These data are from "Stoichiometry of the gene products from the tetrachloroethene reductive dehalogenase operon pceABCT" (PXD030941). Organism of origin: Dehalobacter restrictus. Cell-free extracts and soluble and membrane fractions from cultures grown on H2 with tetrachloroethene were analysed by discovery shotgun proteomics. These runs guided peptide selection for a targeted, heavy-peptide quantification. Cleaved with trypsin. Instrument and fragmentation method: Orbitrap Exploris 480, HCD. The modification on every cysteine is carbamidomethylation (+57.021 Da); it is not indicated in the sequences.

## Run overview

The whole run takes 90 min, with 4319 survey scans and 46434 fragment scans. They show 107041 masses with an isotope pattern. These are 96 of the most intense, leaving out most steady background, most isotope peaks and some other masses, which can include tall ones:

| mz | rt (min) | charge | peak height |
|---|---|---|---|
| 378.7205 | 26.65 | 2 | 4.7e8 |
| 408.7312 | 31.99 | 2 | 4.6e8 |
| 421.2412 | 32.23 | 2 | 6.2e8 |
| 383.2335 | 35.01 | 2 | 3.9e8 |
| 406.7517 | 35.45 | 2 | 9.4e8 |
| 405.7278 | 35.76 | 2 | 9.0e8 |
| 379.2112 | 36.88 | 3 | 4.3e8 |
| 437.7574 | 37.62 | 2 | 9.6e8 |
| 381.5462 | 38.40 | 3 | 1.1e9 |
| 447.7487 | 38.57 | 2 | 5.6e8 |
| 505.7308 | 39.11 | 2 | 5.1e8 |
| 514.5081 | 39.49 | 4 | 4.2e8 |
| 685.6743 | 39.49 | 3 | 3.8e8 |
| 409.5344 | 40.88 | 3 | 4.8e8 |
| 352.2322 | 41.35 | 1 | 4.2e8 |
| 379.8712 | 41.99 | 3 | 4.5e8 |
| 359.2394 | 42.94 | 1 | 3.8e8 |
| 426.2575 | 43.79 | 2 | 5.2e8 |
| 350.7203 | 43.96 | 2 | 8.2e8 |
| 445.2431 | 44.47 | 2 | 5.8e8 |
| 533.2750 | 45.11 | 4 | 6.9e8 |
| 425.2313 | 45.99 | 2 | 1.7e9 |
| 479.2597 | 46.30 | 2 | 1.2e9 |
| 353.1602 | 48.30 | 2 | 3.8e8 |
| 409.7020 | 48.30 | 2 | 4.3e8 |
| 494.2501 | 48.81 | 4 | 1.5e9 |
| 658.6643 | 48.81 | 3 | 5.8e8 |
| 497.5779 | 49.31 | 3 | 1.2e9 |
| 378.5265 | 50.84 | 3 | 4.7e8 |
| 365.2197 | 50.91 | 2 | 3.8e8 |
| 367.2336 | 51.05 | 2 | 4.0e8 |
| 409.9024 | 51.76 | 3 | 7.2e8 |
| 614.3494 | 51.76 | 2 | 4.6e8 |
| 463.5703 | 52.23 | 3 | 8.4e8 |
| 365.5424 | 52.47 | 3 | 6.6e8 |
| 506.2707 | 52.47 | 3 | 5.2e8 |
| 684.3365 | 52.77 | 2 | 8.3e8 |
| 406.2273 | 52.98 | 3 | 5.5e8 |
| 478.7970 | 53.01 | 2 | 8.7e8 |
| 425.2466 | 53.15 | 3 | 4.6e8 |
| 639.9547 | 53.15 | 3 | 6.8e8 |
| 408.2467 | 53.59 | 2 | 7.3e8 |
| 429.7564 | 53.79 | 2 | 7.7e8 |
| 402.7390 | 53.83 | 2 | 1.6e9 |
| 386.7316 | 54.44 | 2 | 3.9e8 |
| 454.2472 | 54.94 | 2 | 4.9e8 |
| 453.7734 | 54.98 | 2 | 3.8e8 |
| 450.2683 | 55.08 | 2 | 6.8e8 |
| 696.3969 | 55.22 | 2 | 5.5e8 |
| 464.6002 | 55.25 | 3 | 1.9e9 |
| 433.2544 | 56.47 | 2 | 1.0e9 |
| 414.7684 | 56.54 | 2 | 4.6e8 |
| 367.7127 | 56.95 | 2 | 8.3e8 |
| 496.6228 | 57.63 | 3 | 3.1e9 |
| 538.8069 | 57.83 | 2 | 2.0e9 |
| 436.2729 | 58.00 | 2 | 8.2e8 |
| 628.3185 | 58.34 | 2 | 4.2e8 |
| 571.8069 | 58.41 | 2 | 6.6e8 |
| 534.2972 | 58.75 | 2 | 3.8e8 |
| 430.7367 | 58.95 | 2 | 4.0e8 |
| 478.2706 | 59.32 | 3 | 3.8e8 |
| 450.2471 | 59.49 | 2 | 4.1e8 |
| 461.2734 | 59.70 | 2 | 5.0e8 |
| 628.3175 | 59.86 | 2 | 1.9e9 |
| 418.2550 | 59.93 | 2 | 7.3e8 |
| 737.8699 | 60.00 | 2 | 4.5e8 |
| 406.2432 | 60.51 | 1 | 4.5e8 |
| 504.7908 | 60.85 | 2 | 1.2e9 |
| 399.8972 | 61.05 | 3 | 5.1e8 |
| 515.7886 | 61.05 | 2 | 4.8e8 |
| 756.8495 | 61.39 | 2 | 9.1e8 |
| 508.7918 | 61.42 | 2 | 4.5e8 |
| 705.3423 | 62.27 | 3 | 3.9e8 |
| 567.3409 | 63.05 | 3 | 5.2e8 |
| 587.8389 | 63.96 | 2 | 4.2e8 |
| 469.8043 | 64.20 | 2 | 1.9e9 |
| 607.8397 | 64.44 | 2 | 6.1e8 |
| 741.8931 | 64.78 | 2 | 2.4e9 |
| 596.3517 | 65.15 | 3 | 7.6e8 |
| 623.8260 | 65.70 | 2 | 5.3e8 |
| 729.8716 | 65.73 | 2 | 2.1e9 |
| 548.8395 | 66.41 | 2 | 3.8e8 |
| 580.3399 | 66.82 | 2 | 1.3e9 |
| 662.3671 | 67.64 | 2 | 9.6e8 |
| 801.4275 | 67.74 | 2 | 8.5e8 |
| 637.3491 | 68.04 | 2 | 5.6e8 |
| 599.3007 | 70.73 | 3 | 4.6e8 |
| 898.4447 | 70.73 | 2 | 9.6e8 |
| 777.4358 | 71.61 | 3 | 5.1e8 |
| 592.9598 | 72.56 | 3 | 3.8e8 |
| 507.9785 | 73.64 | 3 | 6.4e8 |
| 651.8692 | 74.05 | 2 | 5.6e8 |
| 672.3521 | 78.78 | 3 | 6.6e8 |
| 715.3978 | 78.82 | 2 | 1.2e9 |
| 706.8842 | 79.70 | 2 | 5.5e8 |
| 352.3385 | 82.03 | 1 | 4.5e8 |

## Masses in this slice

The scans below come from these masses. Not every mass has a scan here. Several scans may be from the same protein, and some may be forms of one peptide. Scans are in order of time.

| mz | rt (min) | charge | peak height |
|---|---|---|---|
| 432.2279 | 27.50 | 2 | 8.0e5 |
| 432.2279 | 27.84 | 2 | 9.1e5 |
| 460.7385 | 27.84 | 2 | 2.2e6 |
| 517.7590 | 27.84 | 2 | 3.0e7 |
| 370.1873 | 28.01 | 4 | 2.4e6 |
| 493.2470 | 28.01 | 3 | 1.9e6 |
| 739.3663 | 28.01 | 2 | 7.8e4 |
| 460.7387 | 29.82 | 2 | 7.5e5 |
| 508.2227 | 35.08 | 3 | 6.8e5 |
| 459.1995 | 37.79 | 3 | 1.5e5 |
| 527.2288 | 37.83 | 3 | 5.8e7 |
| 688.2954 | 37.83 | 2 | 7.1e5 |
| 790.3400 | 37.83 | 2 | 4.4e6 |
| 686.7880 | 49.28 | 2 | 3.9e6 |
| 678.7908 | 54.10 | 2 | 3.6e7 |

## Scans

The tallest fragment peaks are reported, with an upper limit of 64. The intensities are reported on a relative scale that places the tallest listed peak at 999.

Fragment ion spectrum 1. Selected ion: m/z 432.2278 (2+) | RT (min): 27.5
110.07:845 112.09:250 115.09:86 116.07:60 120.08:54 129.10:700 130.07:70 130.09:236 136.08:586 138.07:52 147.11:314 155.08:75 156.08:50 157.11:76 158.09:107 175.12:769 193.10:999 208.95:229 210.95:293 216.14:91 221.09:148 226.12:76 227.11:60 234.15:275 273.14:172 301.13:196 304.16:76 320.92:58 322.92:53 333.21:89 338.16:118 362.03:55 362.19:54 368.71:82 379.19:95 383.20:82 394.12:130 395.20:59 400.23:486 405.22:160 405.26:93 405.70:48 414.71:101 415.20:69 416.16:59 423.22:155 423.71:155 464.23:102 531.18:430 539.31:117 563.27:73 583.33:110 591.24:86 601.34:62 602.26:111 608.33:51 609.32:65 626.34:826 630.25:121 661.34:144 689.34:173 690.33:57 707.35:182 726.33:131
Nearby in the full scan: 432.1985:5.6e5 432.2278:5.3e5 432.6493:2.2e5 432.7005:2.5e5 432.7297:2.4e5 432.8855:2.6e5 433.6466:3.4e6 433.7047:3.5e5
Candidate peptides:
#1 GYSRPQR (confidence 60%)
Peaks accounted for:
110.07 845 ?
112.09 250 immonium R-NH3
115.09 86 ?
116.07 60 ?
120.08 54 ?
129.10 700 ?
130.07 70 ?
130.09 236 ?
136.08 586 immonium Y
138.07 52 ?
147.11 314 ?
155.08 75 ?
156.08 50 ?
157.11 76 y1-H2O
158.09 107 y1-NH3
175.12 769 y1
193.10 999 a2
208.95 229 ?
210.95 293 ?
216.14 91 ?
221.09 148 b2
226.12 76 ?
227.11 60 ?
234.15 275 ?
273.14 172 ?
301.13 196 ?
304.16 76 ?
320.92 58 ?
322.92 53 ?
333.21 89 ?
338.16 118 ?
362.03 55 ?
362.19 54 ?
368.71 82 ?
379.19 95 ?
383.20 82 y3-NH3
394.12 130 ?
395.20 59 y6-NH3++
400.23 486 y3
405.22 160 ?
405.26 93 ?
405.70 48 ?
414.71 101 ?
415.20 69 ?
416.16 59 ?
423.22 155 precursor-H2O++
423.71 155 precursor-NH3++
464.23 102 b4
531.18 430 ?
539.31 117 y4-NH3
563.27 73 ?
583.33 110 ?
591.24 86 ?
601.34 62 ?
602.26 111 ?
608.33 51 ?
609.32 65 ?
626.34 826 y5-NH3
630.25 121 ?
661.34 144 a6
689.34 173 b6
690.33 57 ?
707.35 182 ?
726.33 131 ?

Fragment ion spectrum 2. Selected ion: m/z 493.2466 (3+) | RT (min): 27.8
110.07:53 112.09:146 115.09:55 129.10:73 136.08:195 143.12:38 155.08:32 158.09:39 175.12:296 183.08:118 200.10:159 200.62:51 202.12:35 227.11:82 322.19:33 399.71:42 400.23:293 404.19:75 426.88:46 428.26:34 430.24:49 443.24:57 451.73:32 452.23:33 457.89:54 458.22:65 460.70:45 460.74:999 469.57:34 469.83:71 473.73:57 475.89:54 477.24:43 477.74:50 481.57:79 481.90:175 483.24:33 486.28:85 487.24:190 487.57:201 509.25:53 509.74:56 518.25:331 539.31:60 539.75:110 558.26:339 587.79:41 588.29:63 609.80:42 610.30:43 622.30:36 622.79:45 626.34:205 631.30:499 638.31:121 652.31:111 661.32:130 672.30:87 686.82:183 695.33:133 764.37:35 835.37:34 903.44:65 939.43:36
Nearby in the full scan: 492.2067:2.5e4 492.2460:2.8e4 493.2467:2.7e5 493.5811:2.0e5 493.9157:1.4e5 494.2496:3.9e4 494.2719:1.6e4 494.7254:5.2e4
Candidate peptides:
#1 AQSRN(deam)GGYSRPQR (confidence 99%)
Peaks accounted for:
110.07 53 ?
112.09 146 immonium R-NH3
115.09 55 ?
129.10 73 ?
136.08 195 immonium Y
143.12 38 ?
155.08 32 ?
158.09 39 y1-NH3
175.12 296 y1
183.08 118 b2-NH3
200.10 159 b2
200.62 51 y3++
202.12 35 ?
227.11 82 ?
322.19 33 y5++
399.71 42 ?
400.23 293 y3
404.19 75 ?
426.88 46 y11+++
428.26 34 ?
430.24 49 ?
443.24 57 b4
451.73 32 y8-H2O++
452.23 33 y8-NH3++
457.89 54 ?
458.22 65 ?
460.70 45 ?
460.74 999 y8++
469.57 34 y12+++
469.83 71 ?
473.73 57 ?
475.89 54 ?
477.24 43 ?
477.74 50 ?
481.57 79 ?
481.90 175 ?
483.24 33 ?
486.28 85 ?
487.24 190 precursor-H2O+++
487.57 201 precursor-NH3+++
509.25 53 y9-H2O++
509.74 56 y9-NH3++
518.25 331 y9++
539.31 60 y4-NH3
539.75 110 b10++
558.26 339 b5
587.79 41 y10-NH3++
588.29 63 ?
609.80 42 ?
610.30 43 ?
622.30 36 ?
622.79 45 ?
626.34 205 y5-NH3
631.30 499 y11-NH3++
638.31 121 ?
652.31 111 b12++
661.32 130 ?
672.30 87 b7
686.82 183 ?
695.33 133 y12-NH3++
764.37 35 ?
835.37 34 b8
903.44 65 y8-NH3
939.43 36 ?

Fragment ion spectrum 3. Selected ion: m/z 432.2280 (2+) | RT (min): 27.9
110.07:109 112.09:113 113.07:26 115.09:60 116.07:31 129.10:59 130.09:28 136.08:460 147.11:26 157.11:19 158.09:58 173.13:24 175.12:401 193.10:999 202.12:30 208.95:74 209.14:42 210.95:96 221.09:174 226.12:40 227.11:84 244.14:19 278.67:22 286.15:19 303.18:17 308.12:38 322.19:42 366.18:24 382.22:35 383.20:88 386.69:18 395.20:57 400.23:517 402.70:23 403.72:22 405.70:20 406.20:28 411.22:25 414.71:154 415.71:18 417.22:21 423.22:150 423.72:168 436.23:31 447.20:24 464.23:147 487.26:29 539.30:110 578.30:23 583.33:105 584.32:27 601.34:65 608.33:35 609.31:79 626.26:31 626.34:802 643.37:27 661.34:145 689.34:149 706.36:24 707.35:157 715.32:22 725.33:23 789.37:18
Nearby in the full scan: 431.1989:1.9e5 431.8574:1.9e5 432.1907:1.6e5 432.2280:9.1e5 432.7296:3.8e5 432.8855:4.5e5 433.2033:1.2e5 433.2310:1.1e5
Compared with scan 2, this peptide measures about 614.28 Da lighter. The peaks in common include scan 2's y1, y3 and y5++. Moved by the same mass: scan 2's b8 to 221.09 (b2 here).
Candidate peptides:
#1 GYSRPQR (confidence 99%)
Peaks accounted for:
110.07 109 ?
112.09 113 immonium R-NH3
113.07 26 ?
115.09 60 ?
116.07 31 ?
129.10 59 ?
130.09 28 ?
136.08 460 immonium Y
147.11 26 ?
157.11 19 y1-H2O
158.09 58 y1-NH3
173.13 24 ?
175.12 401 y1
193.10 999 a2
202.12 30 ?
208.95 74 ?
209.14 42 ?
210.95 96 ?
221.09 174 b2
226.12 40 PQ internal
227.11 84 ?
244.14 19 SR internal
278.67 22 y4++
286.15 19 y2-NH3
303.18 17 y2
308.12 38 b3
322.19 42 y5++
366.18 24 ?
382.22 35 y3-H2O
383.20 88 y3-NH3
386.69 18 ?
395.20 57 y6-NH3++
400.23 517 y3
402.70 23 ?
403.72 22 y6++
405.70 20 ?
406.20 28 ?
411.22 25 ?
414.71 154 ?
415.71 18 ?
417.22 21 ?
423.22 150 precursor-H2O++
423.72 168 precursor-NH3++
436.23 31 a4
447.20 24 b4-NH3
464.23 147 b4
487.26 29 ?
539.30 110 y4-NH3
578.30 23 ?
583.33 105 ?
584.32 27 ?
601.34 65 ?
608.33 35 ?
609.31 79 ?
626.26 31 ?
626.34 802 y5-NH3
643.37 27 y5
661.34 145 a6
689.34 149 b6
706.36 24 ?
707.35 157 ?
715.32 22 ?
725.33 23 ?
789.37 18 ?

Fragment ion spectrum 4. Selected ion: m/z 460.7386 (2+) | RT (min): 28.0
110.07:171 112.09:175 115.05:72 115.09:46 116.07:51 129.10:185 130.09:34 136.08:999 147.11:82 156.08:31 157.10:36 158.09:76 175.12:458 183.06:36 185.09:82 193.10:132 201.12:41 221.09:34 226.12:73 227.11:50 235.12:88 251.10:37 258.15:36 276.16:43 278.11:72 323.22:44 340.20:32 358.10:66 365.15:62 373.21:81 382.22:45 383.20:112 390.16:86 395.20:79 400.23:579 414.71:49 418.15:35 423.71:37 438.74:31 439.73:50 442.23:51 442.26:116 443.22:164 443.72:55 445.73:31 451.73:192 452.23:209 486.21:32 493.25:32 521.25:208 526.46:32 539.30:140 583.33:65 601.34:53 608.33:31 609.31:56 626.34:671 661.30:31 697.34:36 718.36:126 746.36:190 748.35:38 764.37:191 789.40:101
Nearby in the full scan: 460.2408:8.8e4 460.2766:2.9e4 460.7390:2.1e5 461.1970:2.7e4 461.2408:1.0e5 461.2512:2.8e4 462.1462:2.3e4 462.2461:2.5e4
Against scan 3, the neutral mass is about 57.02 Da heavier. The two peak together, so the shorter may have broken off the longer in the ion source. Shared peaks include scan 3's y1 and y3. Moved by the same mass: that scan's b2 to 278.11 (b3 here), b3 to 365.15 (b4 here), b4 to 521.25 (b5 here), b6 to 746.36 (b7 here).
Candidate peptides:
#1 GGYSRPQR (confidence 95%)
Peaks accounted for:
110.07 171 ?
112.09 175 immonium R-NH3
115.05 72 b2
115.09 46 ?
116.07 51 ?
129.10 185 ?
130.09 34 ?
136.08 999 immonium Y
147.11 82 ?
156.08 31 ?
157.10 36 ?
158.09 76 y1-NH3
175.12 458 y1
183.06 36 ?
185.09 82 ?
193.10 132 GY-CO internal
201.12 41 ?
221.09 34 GY internal
226.12 73 PQ internal
227.11 50 ?
235.12 88 ?
251.10 37 YS internal
258.15 36 ?
276.16 43 ?
278.11 72 b3
323.22 44 ?
340.20 32 ?
358.10 66 ?
365.15 62 b4
373.21 81 ?
382.22 45 y3-H2O
383.20 112 y3-NH3
390.16 86 ?
395.20 79 y6-NH3++
400.23 579 y3
414.71 49 ?
418.15 35 ?
423.71 37 y7-NH3++
438.74 31 ?
439.73 50 ?
442.23 51 ?
442.26 116 ?
443.22 164 ?
443.72 55 ?
445.73 31 ?
451.73 192 precursor-H2O++
452.23 209 precursor-NH3++
486.21 32 ?
493.25 32 a5
521.25 208 b5
526.46 32 ?
539.30 140 y4-NH3
583.33 65 ?
601.34 53 ?
608.33 31 ?
609.31 56 ?
626.34 671 y5-NH3
661.30 31 ?
697.34 36 ?
718.36 126 a7
746.36 190 b7
748.35 38 ?
764.37 191 ?
789.40 101 y6-NH3

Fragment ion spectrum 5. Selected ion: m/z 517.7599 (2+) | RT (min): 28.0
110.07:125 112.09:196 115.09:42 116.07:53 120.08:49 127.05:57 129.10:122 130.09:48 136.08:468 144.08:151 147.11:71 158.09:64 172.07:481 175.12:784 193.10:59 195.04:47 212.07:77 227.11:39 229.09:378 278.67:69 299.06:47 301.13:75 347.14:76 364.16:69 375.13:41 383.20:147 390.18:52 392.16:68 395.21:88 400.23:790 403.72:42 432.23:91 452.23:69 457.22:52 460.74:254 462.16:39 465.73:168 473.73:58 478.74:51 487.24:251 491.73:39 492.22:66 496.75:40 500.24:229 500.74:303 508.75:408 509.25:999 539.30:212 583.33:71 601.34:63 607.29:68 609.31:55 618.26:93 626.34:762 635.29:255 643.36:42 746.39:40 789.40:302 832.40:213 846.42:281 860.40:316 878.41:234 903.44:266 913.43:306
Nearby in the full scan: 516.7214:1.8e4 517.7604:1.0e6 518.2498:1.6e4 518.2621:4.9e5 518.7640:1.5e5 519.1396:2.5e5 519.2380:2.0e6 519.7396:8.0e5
Relative to scan 4, this peptide measures about 114.04 Da heavier. The two peak together, so the shorter may have broken off the longer in the ion source. Recurring here: scan 4's y1 and y3. Shifted by that mass: scan 4's b2 to 229.09 (b3 here), b3 to 392.16 (b4 here), b5 to 635.29 (b6 here), b7 to 860.40 (b8 here).
Candidate peptides:
#1 NGGYSRPQR (confidence 99%)
Peaks accounted for:
110.07 125 ?
112.09 196 immonium R-NH3
115.09 42 ?
116.07 53 ?
120.08 49 ?
127.05 57 ?
129.10 122 ?
130.09 48 ?
136.08 468 immonium Y
144.08 151 a2
147.11 71 ?
158.09 64 y1-NH3
172.07 481 b2
175.12 784 y1
193.10 59 ?
195.04 47 ?
212.07 77 b3-NH3
227.11 39 ?
229.09 378 b3
278.67 69 y4++
299.06 47 ?
301.13 75 ?
347.14 76 ?
364.16 69 a4
375.13 41 b4-NH3
383.20 147 y3-NH3
390.18 52 ?
392.16 68 b4
395.21 88 y6-NH3++
400.23 790 y3
403.72 42 y6++
432.23 91 y7++
452.23 69 y8-NH3++
457.22 52 ?
460.74 254 y8++
462.16 39 b5-NH3
465.73 168 ?
473.73 58 ?
478.74 51 ?
487.24 251 ?
491.73 39 ?
492.22 66 ?
496.75 40 ?
500.24 229 ?
500.74 303 ?
508.75 408 precursor-H2O++
509.25 999 precursor-NH3++
539.30 212 y4-NH3
583.33 71 ?
601.34 63 ?
607.29 68 a6
609.31 55 ?
618.26 93 b6-NH3
626.34 762 y5-NH3
635.29 255 b6
643.36 42 y5
746.39 40 ?
789.40 302 y6-NH3
832.40 213 a8
846.42 281 y7-NH3
860.40 316 b8
878.41 234 ?
903.44 266 y8-NH3
913.43 306 ?

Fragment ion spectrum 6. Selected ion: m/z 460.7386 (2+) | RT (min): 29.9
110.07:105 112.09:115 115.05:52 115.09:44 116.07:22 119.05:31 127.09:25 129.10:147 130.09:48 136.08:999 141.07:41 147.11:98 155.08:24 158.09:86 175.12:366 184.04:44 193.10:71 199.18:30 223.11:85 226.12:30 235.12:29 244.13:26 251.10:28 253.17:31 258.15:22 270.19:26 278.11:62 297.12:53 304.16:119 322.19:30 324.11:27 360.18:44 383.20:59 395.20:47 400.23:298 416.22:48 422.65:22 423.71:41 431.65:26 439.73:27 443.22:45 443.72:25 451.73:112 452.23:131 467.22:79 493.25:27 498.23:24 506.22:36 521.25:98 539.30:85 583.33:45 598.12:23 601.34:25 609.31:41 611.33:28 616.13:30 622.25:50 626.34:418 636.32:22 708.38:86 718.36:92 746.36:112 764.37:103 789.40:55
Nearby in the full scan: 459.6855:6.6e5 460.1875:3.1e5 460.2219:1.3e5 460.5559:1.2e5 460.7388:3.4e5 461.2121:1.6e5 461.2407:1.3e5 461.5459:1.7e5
Same precursor as scan 4, but 2 min later. Recurring here: that scan's b2, b3, b5, b7, y1 and y3.
Candidate peptides:
#1 GGYSRPQR (confidence 80%)
Peaks accounted for:
110.07 105 ?
112.09 115 immonium R-NH3
115.05 52 b2
115.09 44 ?
116.07 22 ?
119.05 31 ?
127.09 25 ?
129.10 147 ?
130.09 48 ?
136.08 999 immonium Y
141.07 41 ?
147.11 98 ?
155.08 24 ?
158.09 86 y1-NH3
175.12 366 y1
184.04 44 ?
193.10 71 ?
199.18 30 ?
223.11 85 YS-CO internal
226.12 30 PQ internal
235.12 29 ?
244.13 26 ?
251.10 28 YS internal
253.17 31 ?
258.15 22 ?
270.19 26 ?
278.11 62 b3
297.12 53 ?
304.16 119 ?
322.19 30 y5++
324.11 27 ?
360.18 44 ?
383.20 59 y3-NH3
395.20 47 y6-NH3++
400.23 298 y3
416.22 48 ?
422.65 22 ?
423.71 41 y7-NH3++
431.65 26 ?
439.73 27 ?
443.22 45 ?
443.72 25 ?
451.73 112 precursor-H2O++
452.23 131 precursor-NH3++
467.22 79 ?
493.25 27 a5
498.23 24 ?
506.22 36 ?
521.25 98 b5
539.30 85 y4-NH3
583.33 45 ?
598.12 23 ?
601.34 25 ?
609.31 41 ?
611.33 28 ?
616.13 30 ?
622.25 50 ?
626.34 418 y5-NH3
636.32 22 ?
708.38 86 ?
718.36 92 a7
746.36 112 b7
764.37 103 ?
789.40 55 y6-NH3

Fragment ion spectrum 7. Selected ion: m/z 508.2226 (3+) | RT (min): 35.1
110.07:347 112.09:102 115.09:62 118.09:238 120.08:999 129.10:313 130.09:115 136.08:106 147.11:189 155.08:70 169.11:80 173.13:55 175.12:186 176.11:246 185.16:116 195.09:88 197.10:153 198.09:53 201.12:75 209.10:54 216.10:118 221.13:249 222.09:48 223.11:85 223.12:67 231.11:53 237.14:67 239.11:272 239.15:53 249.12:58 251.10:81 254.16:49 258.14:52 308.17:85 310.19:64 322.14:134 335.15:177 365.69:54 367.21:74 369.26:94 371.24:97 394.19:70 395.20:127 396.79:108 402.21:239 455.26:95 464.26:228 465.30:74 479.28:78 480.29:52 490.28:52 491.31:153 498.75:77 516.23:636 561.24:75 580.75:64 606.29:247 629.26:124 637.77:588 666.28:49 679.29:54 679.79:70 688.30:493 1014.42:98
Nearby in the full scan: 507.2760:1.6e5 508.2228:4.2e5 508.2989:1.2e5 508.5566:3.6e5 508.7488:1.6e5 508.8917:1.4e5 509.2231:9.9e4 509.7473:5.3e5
Candidate peptides:
#1 FTNEPGRCPECR (confidence 99%)
Peaks accounted for:
110.07 347 ?
112.09 102 immonium R-NH3
115.09 62 ?
118.09 238 ?
120.08 999 immonium F
129.10 313 ?
130.09 115 ?
136.08 106 ?
147.11 189 ?
155.08 70 PG internal
169.11 80 ?
173.13 55 ?
175.12 186 y1
176.11 246 ?
185.16 116 ?
195.09 88 ?
197.10 153 ?
198.09 53 TN-H2O internal
201.12 75 ?
209.10 54 ?
216.10 118 TN internal
221.13 249 a2
222.09 48 ?
223.11 85 ?
223.12 67 ?
231.11 53 b2-H2O
237.14 67 ?
239.11 272 ?
239.15 53 ?
249.12 58 b2
251.10 81 ?
254.16 49 ?
258.14 52 ?
308.17 85 ?
310.19 64 ?
322.14 134 ?
335.15 177 y2
365.69 54 ?
367.21 74 ?
369.26 94 ?
371.24 97 ?
394.19 70 ?
395.20 127 ?
396.79 108 ?
402.21 239 ?
455.26 95 ?
464.26 228 ?
465.30 74 ?
479.28 78 ?
480.29 52 ?
490.28 52 ?
491.31 153 ?
498.75 77 ?
516.23 636 y8++
561.24 75 y4
580.75 64 y9++
606.29 247 ?
629.26 124 b6-NH3
637.77 588 y10++
666.28 49 ?
679.29 54 y11-H2O++
679.79 70 y11-NH3++
688.30 493 y11++
1014.42 98 y8-NH3

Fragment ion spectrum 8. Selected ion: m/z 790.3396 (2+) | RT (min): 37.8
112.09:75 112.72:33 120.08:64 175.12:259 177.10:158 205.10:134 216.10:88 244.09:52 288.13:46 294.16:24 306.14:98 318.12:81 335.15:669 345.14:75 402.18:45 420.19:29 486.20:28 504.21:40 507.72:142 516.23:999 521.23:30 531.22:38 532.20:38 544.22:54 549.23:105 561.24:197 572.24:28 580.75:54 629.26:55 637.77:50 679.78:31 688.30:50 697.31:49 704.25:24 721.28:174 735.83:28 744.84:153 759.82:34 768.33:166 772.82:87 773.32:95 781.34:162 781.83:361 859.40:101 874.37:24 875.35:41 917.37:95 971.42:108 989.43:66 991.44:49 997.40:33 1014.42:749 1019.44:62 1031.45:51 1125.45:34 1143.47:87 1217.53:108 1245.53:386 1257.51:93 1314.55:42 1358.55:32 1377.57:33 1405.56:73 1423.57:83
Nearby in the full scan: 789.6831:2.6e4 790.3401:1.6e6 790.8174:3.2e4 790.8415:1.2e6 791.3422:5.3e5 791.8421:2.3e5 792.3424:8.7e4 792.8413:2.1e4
Relative to scan 7, this peptide measures about 57.02 Da heavier. The peaks in common include that scan's y1, y2, y4, y8++, y9++, y10++ and y11++. Moved by the same mass: that scan's b2 to 306.14 (b3 here).
Candidate peptides:
#1 GFTNEPGRCPECR (confidence 99%)
Peaks accounted for:
112.09 75 immonium R-NH3
112.72 33 ?
120.08 64 immonium F
175.12 259 y1
177.10 158 a2
205.10 134 b2
216.10 88 TN internal
244.09 52 NE internal
288.13 46 b3-H2O
294.16 24 ?
306.14 98 b3
318.12 81 y2-NH3
335.15 669 y2
345.14 75 TNE internal
402.18 45 b4-H2O
420.19 29 b4
486.20 28 ?
504.21 40 ?
507.72 142 y8-NH3++
516.23 999 y8++
521.23 30 a5
531.22 38 b5-H2O
532.20 38 b5-NH3
544.22 54 y4-NH3
549.23 105 b5
561.24 197 y4
572.24 28 y9-NH3++
580.75 54 y9++
629.26 55 b6-NH3
637.77 50 y10++
679.78 31 y11-NH3++
688.30 50 y11++
697.31 49 PGRCPE internal
704.25 24 y5-NH3
721.28 174 y5
735.83 28 ?
744.84 153 ?
759.82 34 ?
768.33 166 ?
772.82 87 ?
773.32 95 ?
781.34 162 precursor-H2O++
781.83 361 precursor-NH3++
859.40 101 b8
874.37 24 ?
875.35 41 ?
917.37 95 y7-NH3
971.42 108 ?
989.43 66 ?
991.44 49 a9
997.40 33 ?
1014.42 749 y8-NH3
1019.44 62 b9
1031.45 51 y8
1125.45 34 ?
1143.47 87 y9-NH3
1217.53 108 a11
1245.53 386 b11
1257.51 93 y10-NH3
1314.55 42 ?
1358.55 32 y11-NH3
1377.57 33 a12
1405.56 73 b12
1423.57 83 ?

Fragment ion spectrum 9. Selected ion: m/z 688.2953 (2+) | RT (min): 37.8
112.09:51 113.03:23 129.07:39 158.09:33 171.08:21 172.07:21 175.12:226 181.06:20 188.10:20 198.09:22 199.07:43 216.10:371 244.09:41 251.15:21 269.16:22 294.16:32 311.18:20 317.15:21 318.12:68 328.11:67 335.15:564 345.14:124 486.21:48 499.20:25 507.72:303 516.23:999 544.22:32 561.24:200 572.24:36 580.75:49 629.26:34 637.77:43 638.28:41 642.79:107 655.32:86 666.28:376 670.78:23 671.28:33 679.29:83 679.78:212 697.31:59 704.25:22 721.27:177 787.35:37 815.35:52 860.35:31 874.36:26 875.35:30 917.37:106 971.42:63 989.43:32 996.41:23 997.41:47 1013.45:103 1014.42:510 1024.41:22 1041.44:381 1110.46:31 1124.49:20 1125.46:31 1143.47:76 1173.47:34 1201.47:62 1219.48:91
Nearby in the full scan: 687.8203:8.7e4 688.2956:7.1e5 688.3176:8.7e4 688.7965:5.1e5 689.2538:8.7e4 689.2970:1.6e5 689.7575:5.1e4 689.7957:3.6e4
Compared with scan 7, the neutral mass is about 147.07 Da lighter. Recurring here: scan 7's y1, y2, y4, y8++, y9++ and y10++.
Candidate peptides:
#1 TNEPGRCPECR (confidence 99%)
Peaks accounted for:
112.09 51 immonium R-NH3
113.03 23 ?
129.07 39 ?
158.09 33 y1-NH3
171.08 21 ?
172.07 21 ?
175.12 226 y1
181.06 20 ?
188.10 20 a2
198.09 22 b2-H2O
199.07 43 b2-NH3
216.10 371 b2
244.09 41 NE internal
251.15 21 ?
269.16 22 ?
294.16 32 ?
311.18 20 PGR internal
317.15 21 a3
318.12 68 y2-NH3
328.11 67 b3-NH3
335.15 564 y2
345.14 124 b3
486.21 48 ?
499.20 25 ?
507.72 303 y8-NH3++
516.23 999 y8++
544.22 32 y4-NH3
561.24 200 y4
572.24 36 y9-NH3++
580.75 49 y9++
629.26 34 y10-NH3++
637.77 43 y10++
638.28 41 ?
642.79 107 ?
655.32 86 b6
666.28 376 ?
670.78 23 ?
671.28 33 ?
679.29 83 precursor-H2O++
679.78 212 precursor-NH3++
697.31 59 PGRCPE internal
704.25 22 y5-NH3
721.27 177 y5
787.35 37 a7
815.35 52 b7
860.35 31 y6-NH3
874.36 26 ?
875.35 30 ?
917.37 106 y7-NH3
971.42 63 ?
989.43 32 ?
996.41 23 ?
997.41 47 ?
1013.45 103 y8-H2O
1014.42 510 y8-NH3
1024.41 22 b9-NH3
1041.44 381 b9
1110.46 31 ?
1124.49 20 ?
1125.46 31 ?
1143.47 76 y9-NH3
1173.47 34 a10
1201.47 62 b10
1219.48 91 ?

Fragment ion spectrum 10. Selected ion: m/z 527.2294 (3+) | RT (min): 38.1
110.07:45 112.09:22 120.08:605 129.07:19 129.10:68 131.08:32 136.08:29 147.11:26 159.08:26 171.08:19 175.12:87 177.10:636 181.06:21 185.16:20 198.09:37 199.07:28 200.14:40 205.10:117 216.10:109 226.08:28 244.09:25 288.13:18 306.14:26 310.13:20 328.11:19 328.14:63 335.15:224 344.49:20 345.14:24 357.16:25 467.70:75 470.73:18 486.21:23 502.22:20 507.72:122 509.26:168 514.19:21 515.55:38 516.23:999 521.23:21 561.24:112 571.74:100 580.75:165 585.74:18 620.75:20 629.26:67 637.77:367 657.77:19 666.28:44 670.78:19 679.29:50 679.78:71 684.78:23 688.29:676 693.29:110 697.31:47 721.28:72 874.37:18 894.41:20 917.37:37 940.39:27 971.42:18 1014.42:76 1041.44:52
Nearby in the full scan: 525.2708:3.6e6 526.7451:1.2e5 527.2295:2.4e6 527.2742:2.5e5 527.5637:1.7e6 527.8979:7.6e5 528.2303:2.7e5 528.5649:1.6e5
The same neutral mass as scan 8, in a different charge state and at about the same time. The peaks in common include scan 8's y1, y2, y4, y5, y8++, y9++, y10++ and y11++.
Candidate peptides:
#1 GFTNEPGRCPECR (confidence 99%)
Peaks accounted for:
110.07 45 ?
112.09 22 immonium R-NH3
120.08 605 immonium F
129.07 19 ?
129.10 68 ?
131.08 32 ?
136.08 29 ?
147.11 26 ?
159.08 26 ?
171.08 19 ?
175.12 87 y1
177.10 636 a2
181.06 21 ?
185.16 20 ?
198.09 37 TN-H2O internal
199.07 28 ?
200.14 40 ?
205.10 117 b2
216.10 109 TN internal
226.08 28 NE-H2O internal
244.09 25 NE internal
288.13 18 b3-H2O
306.14 26 b3
310.13 20 ?
328.11 19 ?
328.14 63 ?
335.15 224 y2
344.49 20 ?
345.14 24 TNE internal
357.16 25 ?
467.70 75 y7++
470.73 18 ?
486.21 23 ?
502.22 20 ?
507.72 122 y8-NH3++
509.26 168 ?
514.19 21 ?
515.55 38 ?
516.23 999 y8++
521.23 21 precursor-H2O+++
561.24 112 y4
571.74 100 y9-H2O++
580.75 165 y9++
585.74 18 ?
620.75 20 ?
629.26 67 b6-NH3
637.77 367 y10++
657.77 19 ?
666.28 44 ?
670.78 19 ?
679.29 50 y11-H2O++
679.78 71 y11-NH3++
684.78 23 ?
688.29 676 y11++
693.29 110 ?
697.31 47 PGRCPE internal
721.28 72 y5
874.37 18 ?
894.41 20 ?
917.37 37 y7-NH3
940.39 27 ?
971.42 18 ?
1014.42 76 y8-NH3
1041.44 52 ?

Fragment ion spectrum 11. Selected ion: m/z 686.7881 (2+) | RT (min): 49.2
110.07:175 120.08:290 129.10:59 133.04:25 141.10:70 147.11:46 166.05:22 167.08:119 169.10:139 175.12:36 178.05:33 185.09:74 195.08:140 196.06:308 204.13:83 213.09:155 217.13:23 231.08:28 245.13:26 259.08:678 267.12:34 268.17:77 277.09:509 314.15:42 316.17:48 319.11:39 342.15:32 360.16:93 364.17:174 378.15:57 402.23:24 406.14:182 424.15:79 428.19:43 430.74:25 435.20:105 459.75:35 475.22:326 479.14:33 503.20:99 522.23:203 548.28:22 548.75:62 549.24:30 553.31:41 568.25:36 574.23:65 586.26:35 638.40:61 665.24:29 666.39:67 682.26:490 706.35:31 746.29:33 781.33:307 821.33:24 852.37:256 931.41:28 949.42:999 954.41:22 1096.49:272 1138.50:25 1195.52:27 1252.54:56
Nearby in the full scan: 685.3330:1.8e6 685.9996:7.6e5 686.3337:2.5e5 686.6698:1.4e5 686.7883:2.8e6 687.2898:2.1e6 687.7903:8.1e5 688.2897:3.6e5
Candidate peptides:
#1 EM(ox)FPAVCSACGK (confidence 99%)
Peaks accounted for:
110.07 175 ?
120.08 290 immonium F
129.10 59 y1-H2O
133.04 25 immonium C(cam)
141.10 70 PA-CO internal
147.11 46 y1
166.05 22 ?
167.08 119 ?
169.10 139 PA internal
175.12 36 ?
178.05 33 ?
185.09 74 ?
195.08 140 ?
196.06 308 ?
204.13 83 y2
213.09 155 b2-CH4SO
217.13 23 FP-CO internal
231.08 28 ?
245.13 26 FP internal
259.08 678 b2-H2O
267.12 34 ?
268.17 77 PAV internal
277.09 509 b2
314.15 42 ?
316.17 48 FPA internal
319.11 39 CSA internal
342.15 32 ?
360.16 93 b3-CH4SO
364.17 174 y3
378.15 57 ?
402.23 24 ?
406.14 182 b3-H2O
424.15 79 b3
428.19 43 PAVC internal
430.74 25 ?
435.20 105 y4
459.75 35 ?
475.22 326 y9++
479.14 33 CSAC internal
503.20 99 b4-H2O
522.23 203 y5
548.28 22 ?
548.75 62 y10++
549.24 30 ?
553.31 41 ?
568.25 36 ?
574.23 65 b5-H2O
586.26 35 PAVCSA internal
638.40 61 ?
665.24 29 y6-NH3
666.39 67 ?
682.26 490 y6
706.35 31 ?
746.29 33 ?
781.33 307 y7
821.33 24 ?
852.37 256 y8
931.41 28 y9-H2O
949.42 999 y9
954.41 22 ?
1096.49 272 y10
1138.50 25 ?
1195.52 27 ?
1252.54 56 ?

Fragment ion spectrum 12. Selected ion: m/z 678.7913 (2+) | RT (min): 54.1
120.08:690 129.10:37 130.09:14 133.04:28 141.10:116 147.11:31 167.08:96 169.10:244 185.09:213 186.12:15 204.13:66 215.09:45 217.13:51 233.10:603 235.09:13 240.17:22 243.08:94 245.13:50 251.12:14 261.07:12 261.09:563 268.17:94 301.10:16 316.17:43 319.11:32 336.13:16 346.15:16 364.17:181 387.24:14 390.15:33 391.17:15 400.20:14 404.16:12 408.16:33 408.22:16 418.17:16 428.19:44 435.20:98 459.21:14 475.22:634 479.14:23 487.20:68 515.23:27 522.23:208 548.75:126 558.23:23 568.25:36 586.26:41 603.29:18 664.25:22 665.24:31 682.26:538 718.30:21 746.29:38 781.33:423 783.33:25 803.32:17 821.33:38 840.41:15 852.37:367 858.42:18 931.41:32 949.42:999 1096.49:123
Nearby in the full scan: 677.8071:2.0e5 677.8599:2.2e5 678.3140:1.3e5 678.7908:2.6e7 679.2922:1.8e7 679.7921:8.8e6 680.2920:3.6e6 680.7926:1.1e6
Relative to scan 11, the neutral mass is about 15.99 Da lighter. The peaks in common include that scan's y5, y6, y7, y8, y9, y9++, y10 and y10++. Moved by the same mass: scan 11's b2 to 261.09, b3 to 408.16.
Candidate peptides:
#1 EMFPAVCSACGK (confidence 99%)
Peaks accounted for:
120.08 690 immonium F
129.10 37 y1-H2O
130.09 14 y1-NH3
133.04 28 immonium C(cam)
141.10 116 PA-CO internal
147.11 31 y1
167.08 96 ?
169.10 244 PA internal
185.09 213 ?
186.12 15 y2-H2O
204.13 66 y2
215.09 45 ?
217.13 51 FP-CO internal
233.10 603 a2
235.09 13 ?
240.17 22 ?
243.08 94 b2-H2O
245.13 50 FP internal
251.12 14 ?
261.07 12 ?
261.09 563 b2
268.17 94 PAV internal
301.10 16 CSA-H2O internal
316.17 43 FPA internal
319.11 32 CSA internal
336.13 16 ?
346.15 16 y3-H2O
364.17 181 y3
387.24 14 ?
390.15 33 b3-H2O
391.17 15 y7++
400.20 14 ?
404.16 12 ?
408.16 33 b3
408.22 16 ?
418.17 16 y4-NH3
428.19 44 PAVC internal
435.20 98 y4
459.21 14 ?
475.22 634 y9++
479.14 23 CSAC internal
487.20 68 b4-H2O
515.23 27 PAVCS internal
522.23 208 y5
548.75 126 y10++
558.23 23 ?
568.25 36 ?
586.26 41 PAVCSA internal
603.29 18 ?
664.25 22 y6-H2O
665.24 31 y6-NH3
682.26 538 y6
718.30 21 ?
746.29 38 ?
781.33 423 y7
783.33 25 ?
803.32 17 ?
821.33 38 ?
840.41 15 ?
852.37 367 y8
858.42 18 ?
931.41 32 y9-H2O
949.42 999 y9
1096.49 123 y10

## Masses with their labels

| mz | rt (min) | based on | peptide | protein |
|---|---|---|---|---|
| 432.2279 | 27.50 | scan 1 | GYSRPQR (uncertain) | Zinc-binding protein (A0A857DJQ1), if the peptide is right |
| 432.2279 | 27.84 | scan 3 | GYSRPQR | Zinc-binding protein (A0A857DJQ1) |
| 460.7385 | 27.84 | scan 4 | GGYSRPQR | Zinc-binding protein (A0A857DJQ1) |
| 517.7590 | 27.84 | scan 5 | NGGYSRPQR | Zinc-binding protein (A0A857DJQ1) |
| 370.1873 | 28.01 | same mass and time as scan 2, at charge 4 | AQSRN(deam)GGYSRPQR | Zinc-binding protein (A0A857DJQ1) |
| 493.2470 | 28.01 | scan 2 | AQSRN(deam)GGYSRPQR | Zinc-binding protein (A0A857DJQ1) |
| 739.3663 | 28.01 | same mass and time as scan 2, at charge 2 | AQSRN(deam)GGYSRPQR | Zinc-binding protein (A0A857DJQ1) |
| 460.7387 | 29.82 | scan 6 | GGYSRPQR (uncertain) | Zinc-binding protein (A0A857DJQ1), if the peptide is right |
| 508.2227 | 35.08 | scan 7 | FTNEPGRCPECR | Zinc-binding protein (A0A857DJQ1) |
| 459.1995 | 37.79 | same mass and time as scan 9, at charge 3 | TNEPGRCPECR | Zinc-binding protein (A0A857DJQ1) |
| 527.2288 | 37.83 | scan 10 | GFTNEPGRCPECR | Zinc-binding protein (A0A857DJQ1) |
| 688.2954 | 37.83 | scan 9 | TNEPGRCPECR | Zinc-binding protein (A0A857DJQ1) |
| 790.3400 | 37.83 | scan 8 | GFTNEPGRCPECR | Zinc-binding protein (A0A857DJQ1) |
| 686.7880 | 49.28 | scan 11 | EM(ox)FPAVCSACGK | Zinc-binding protein (A0A857DJQ1) |
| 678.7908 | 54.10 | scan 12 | EMFPAVCSACGK | Zinc-binding protein (A0A857DJQ1) |

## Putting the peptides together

- Scans 2, 3, 4, 5, 7, 8, 9, 10, 11 and 12: 8 peptides of Zinc-binding protein (GQ588_13545, A0A857DJQ1). These scans cover residues 30-42 and 47-71 of its 99 residues. Scans 1 and 6 may belong here too.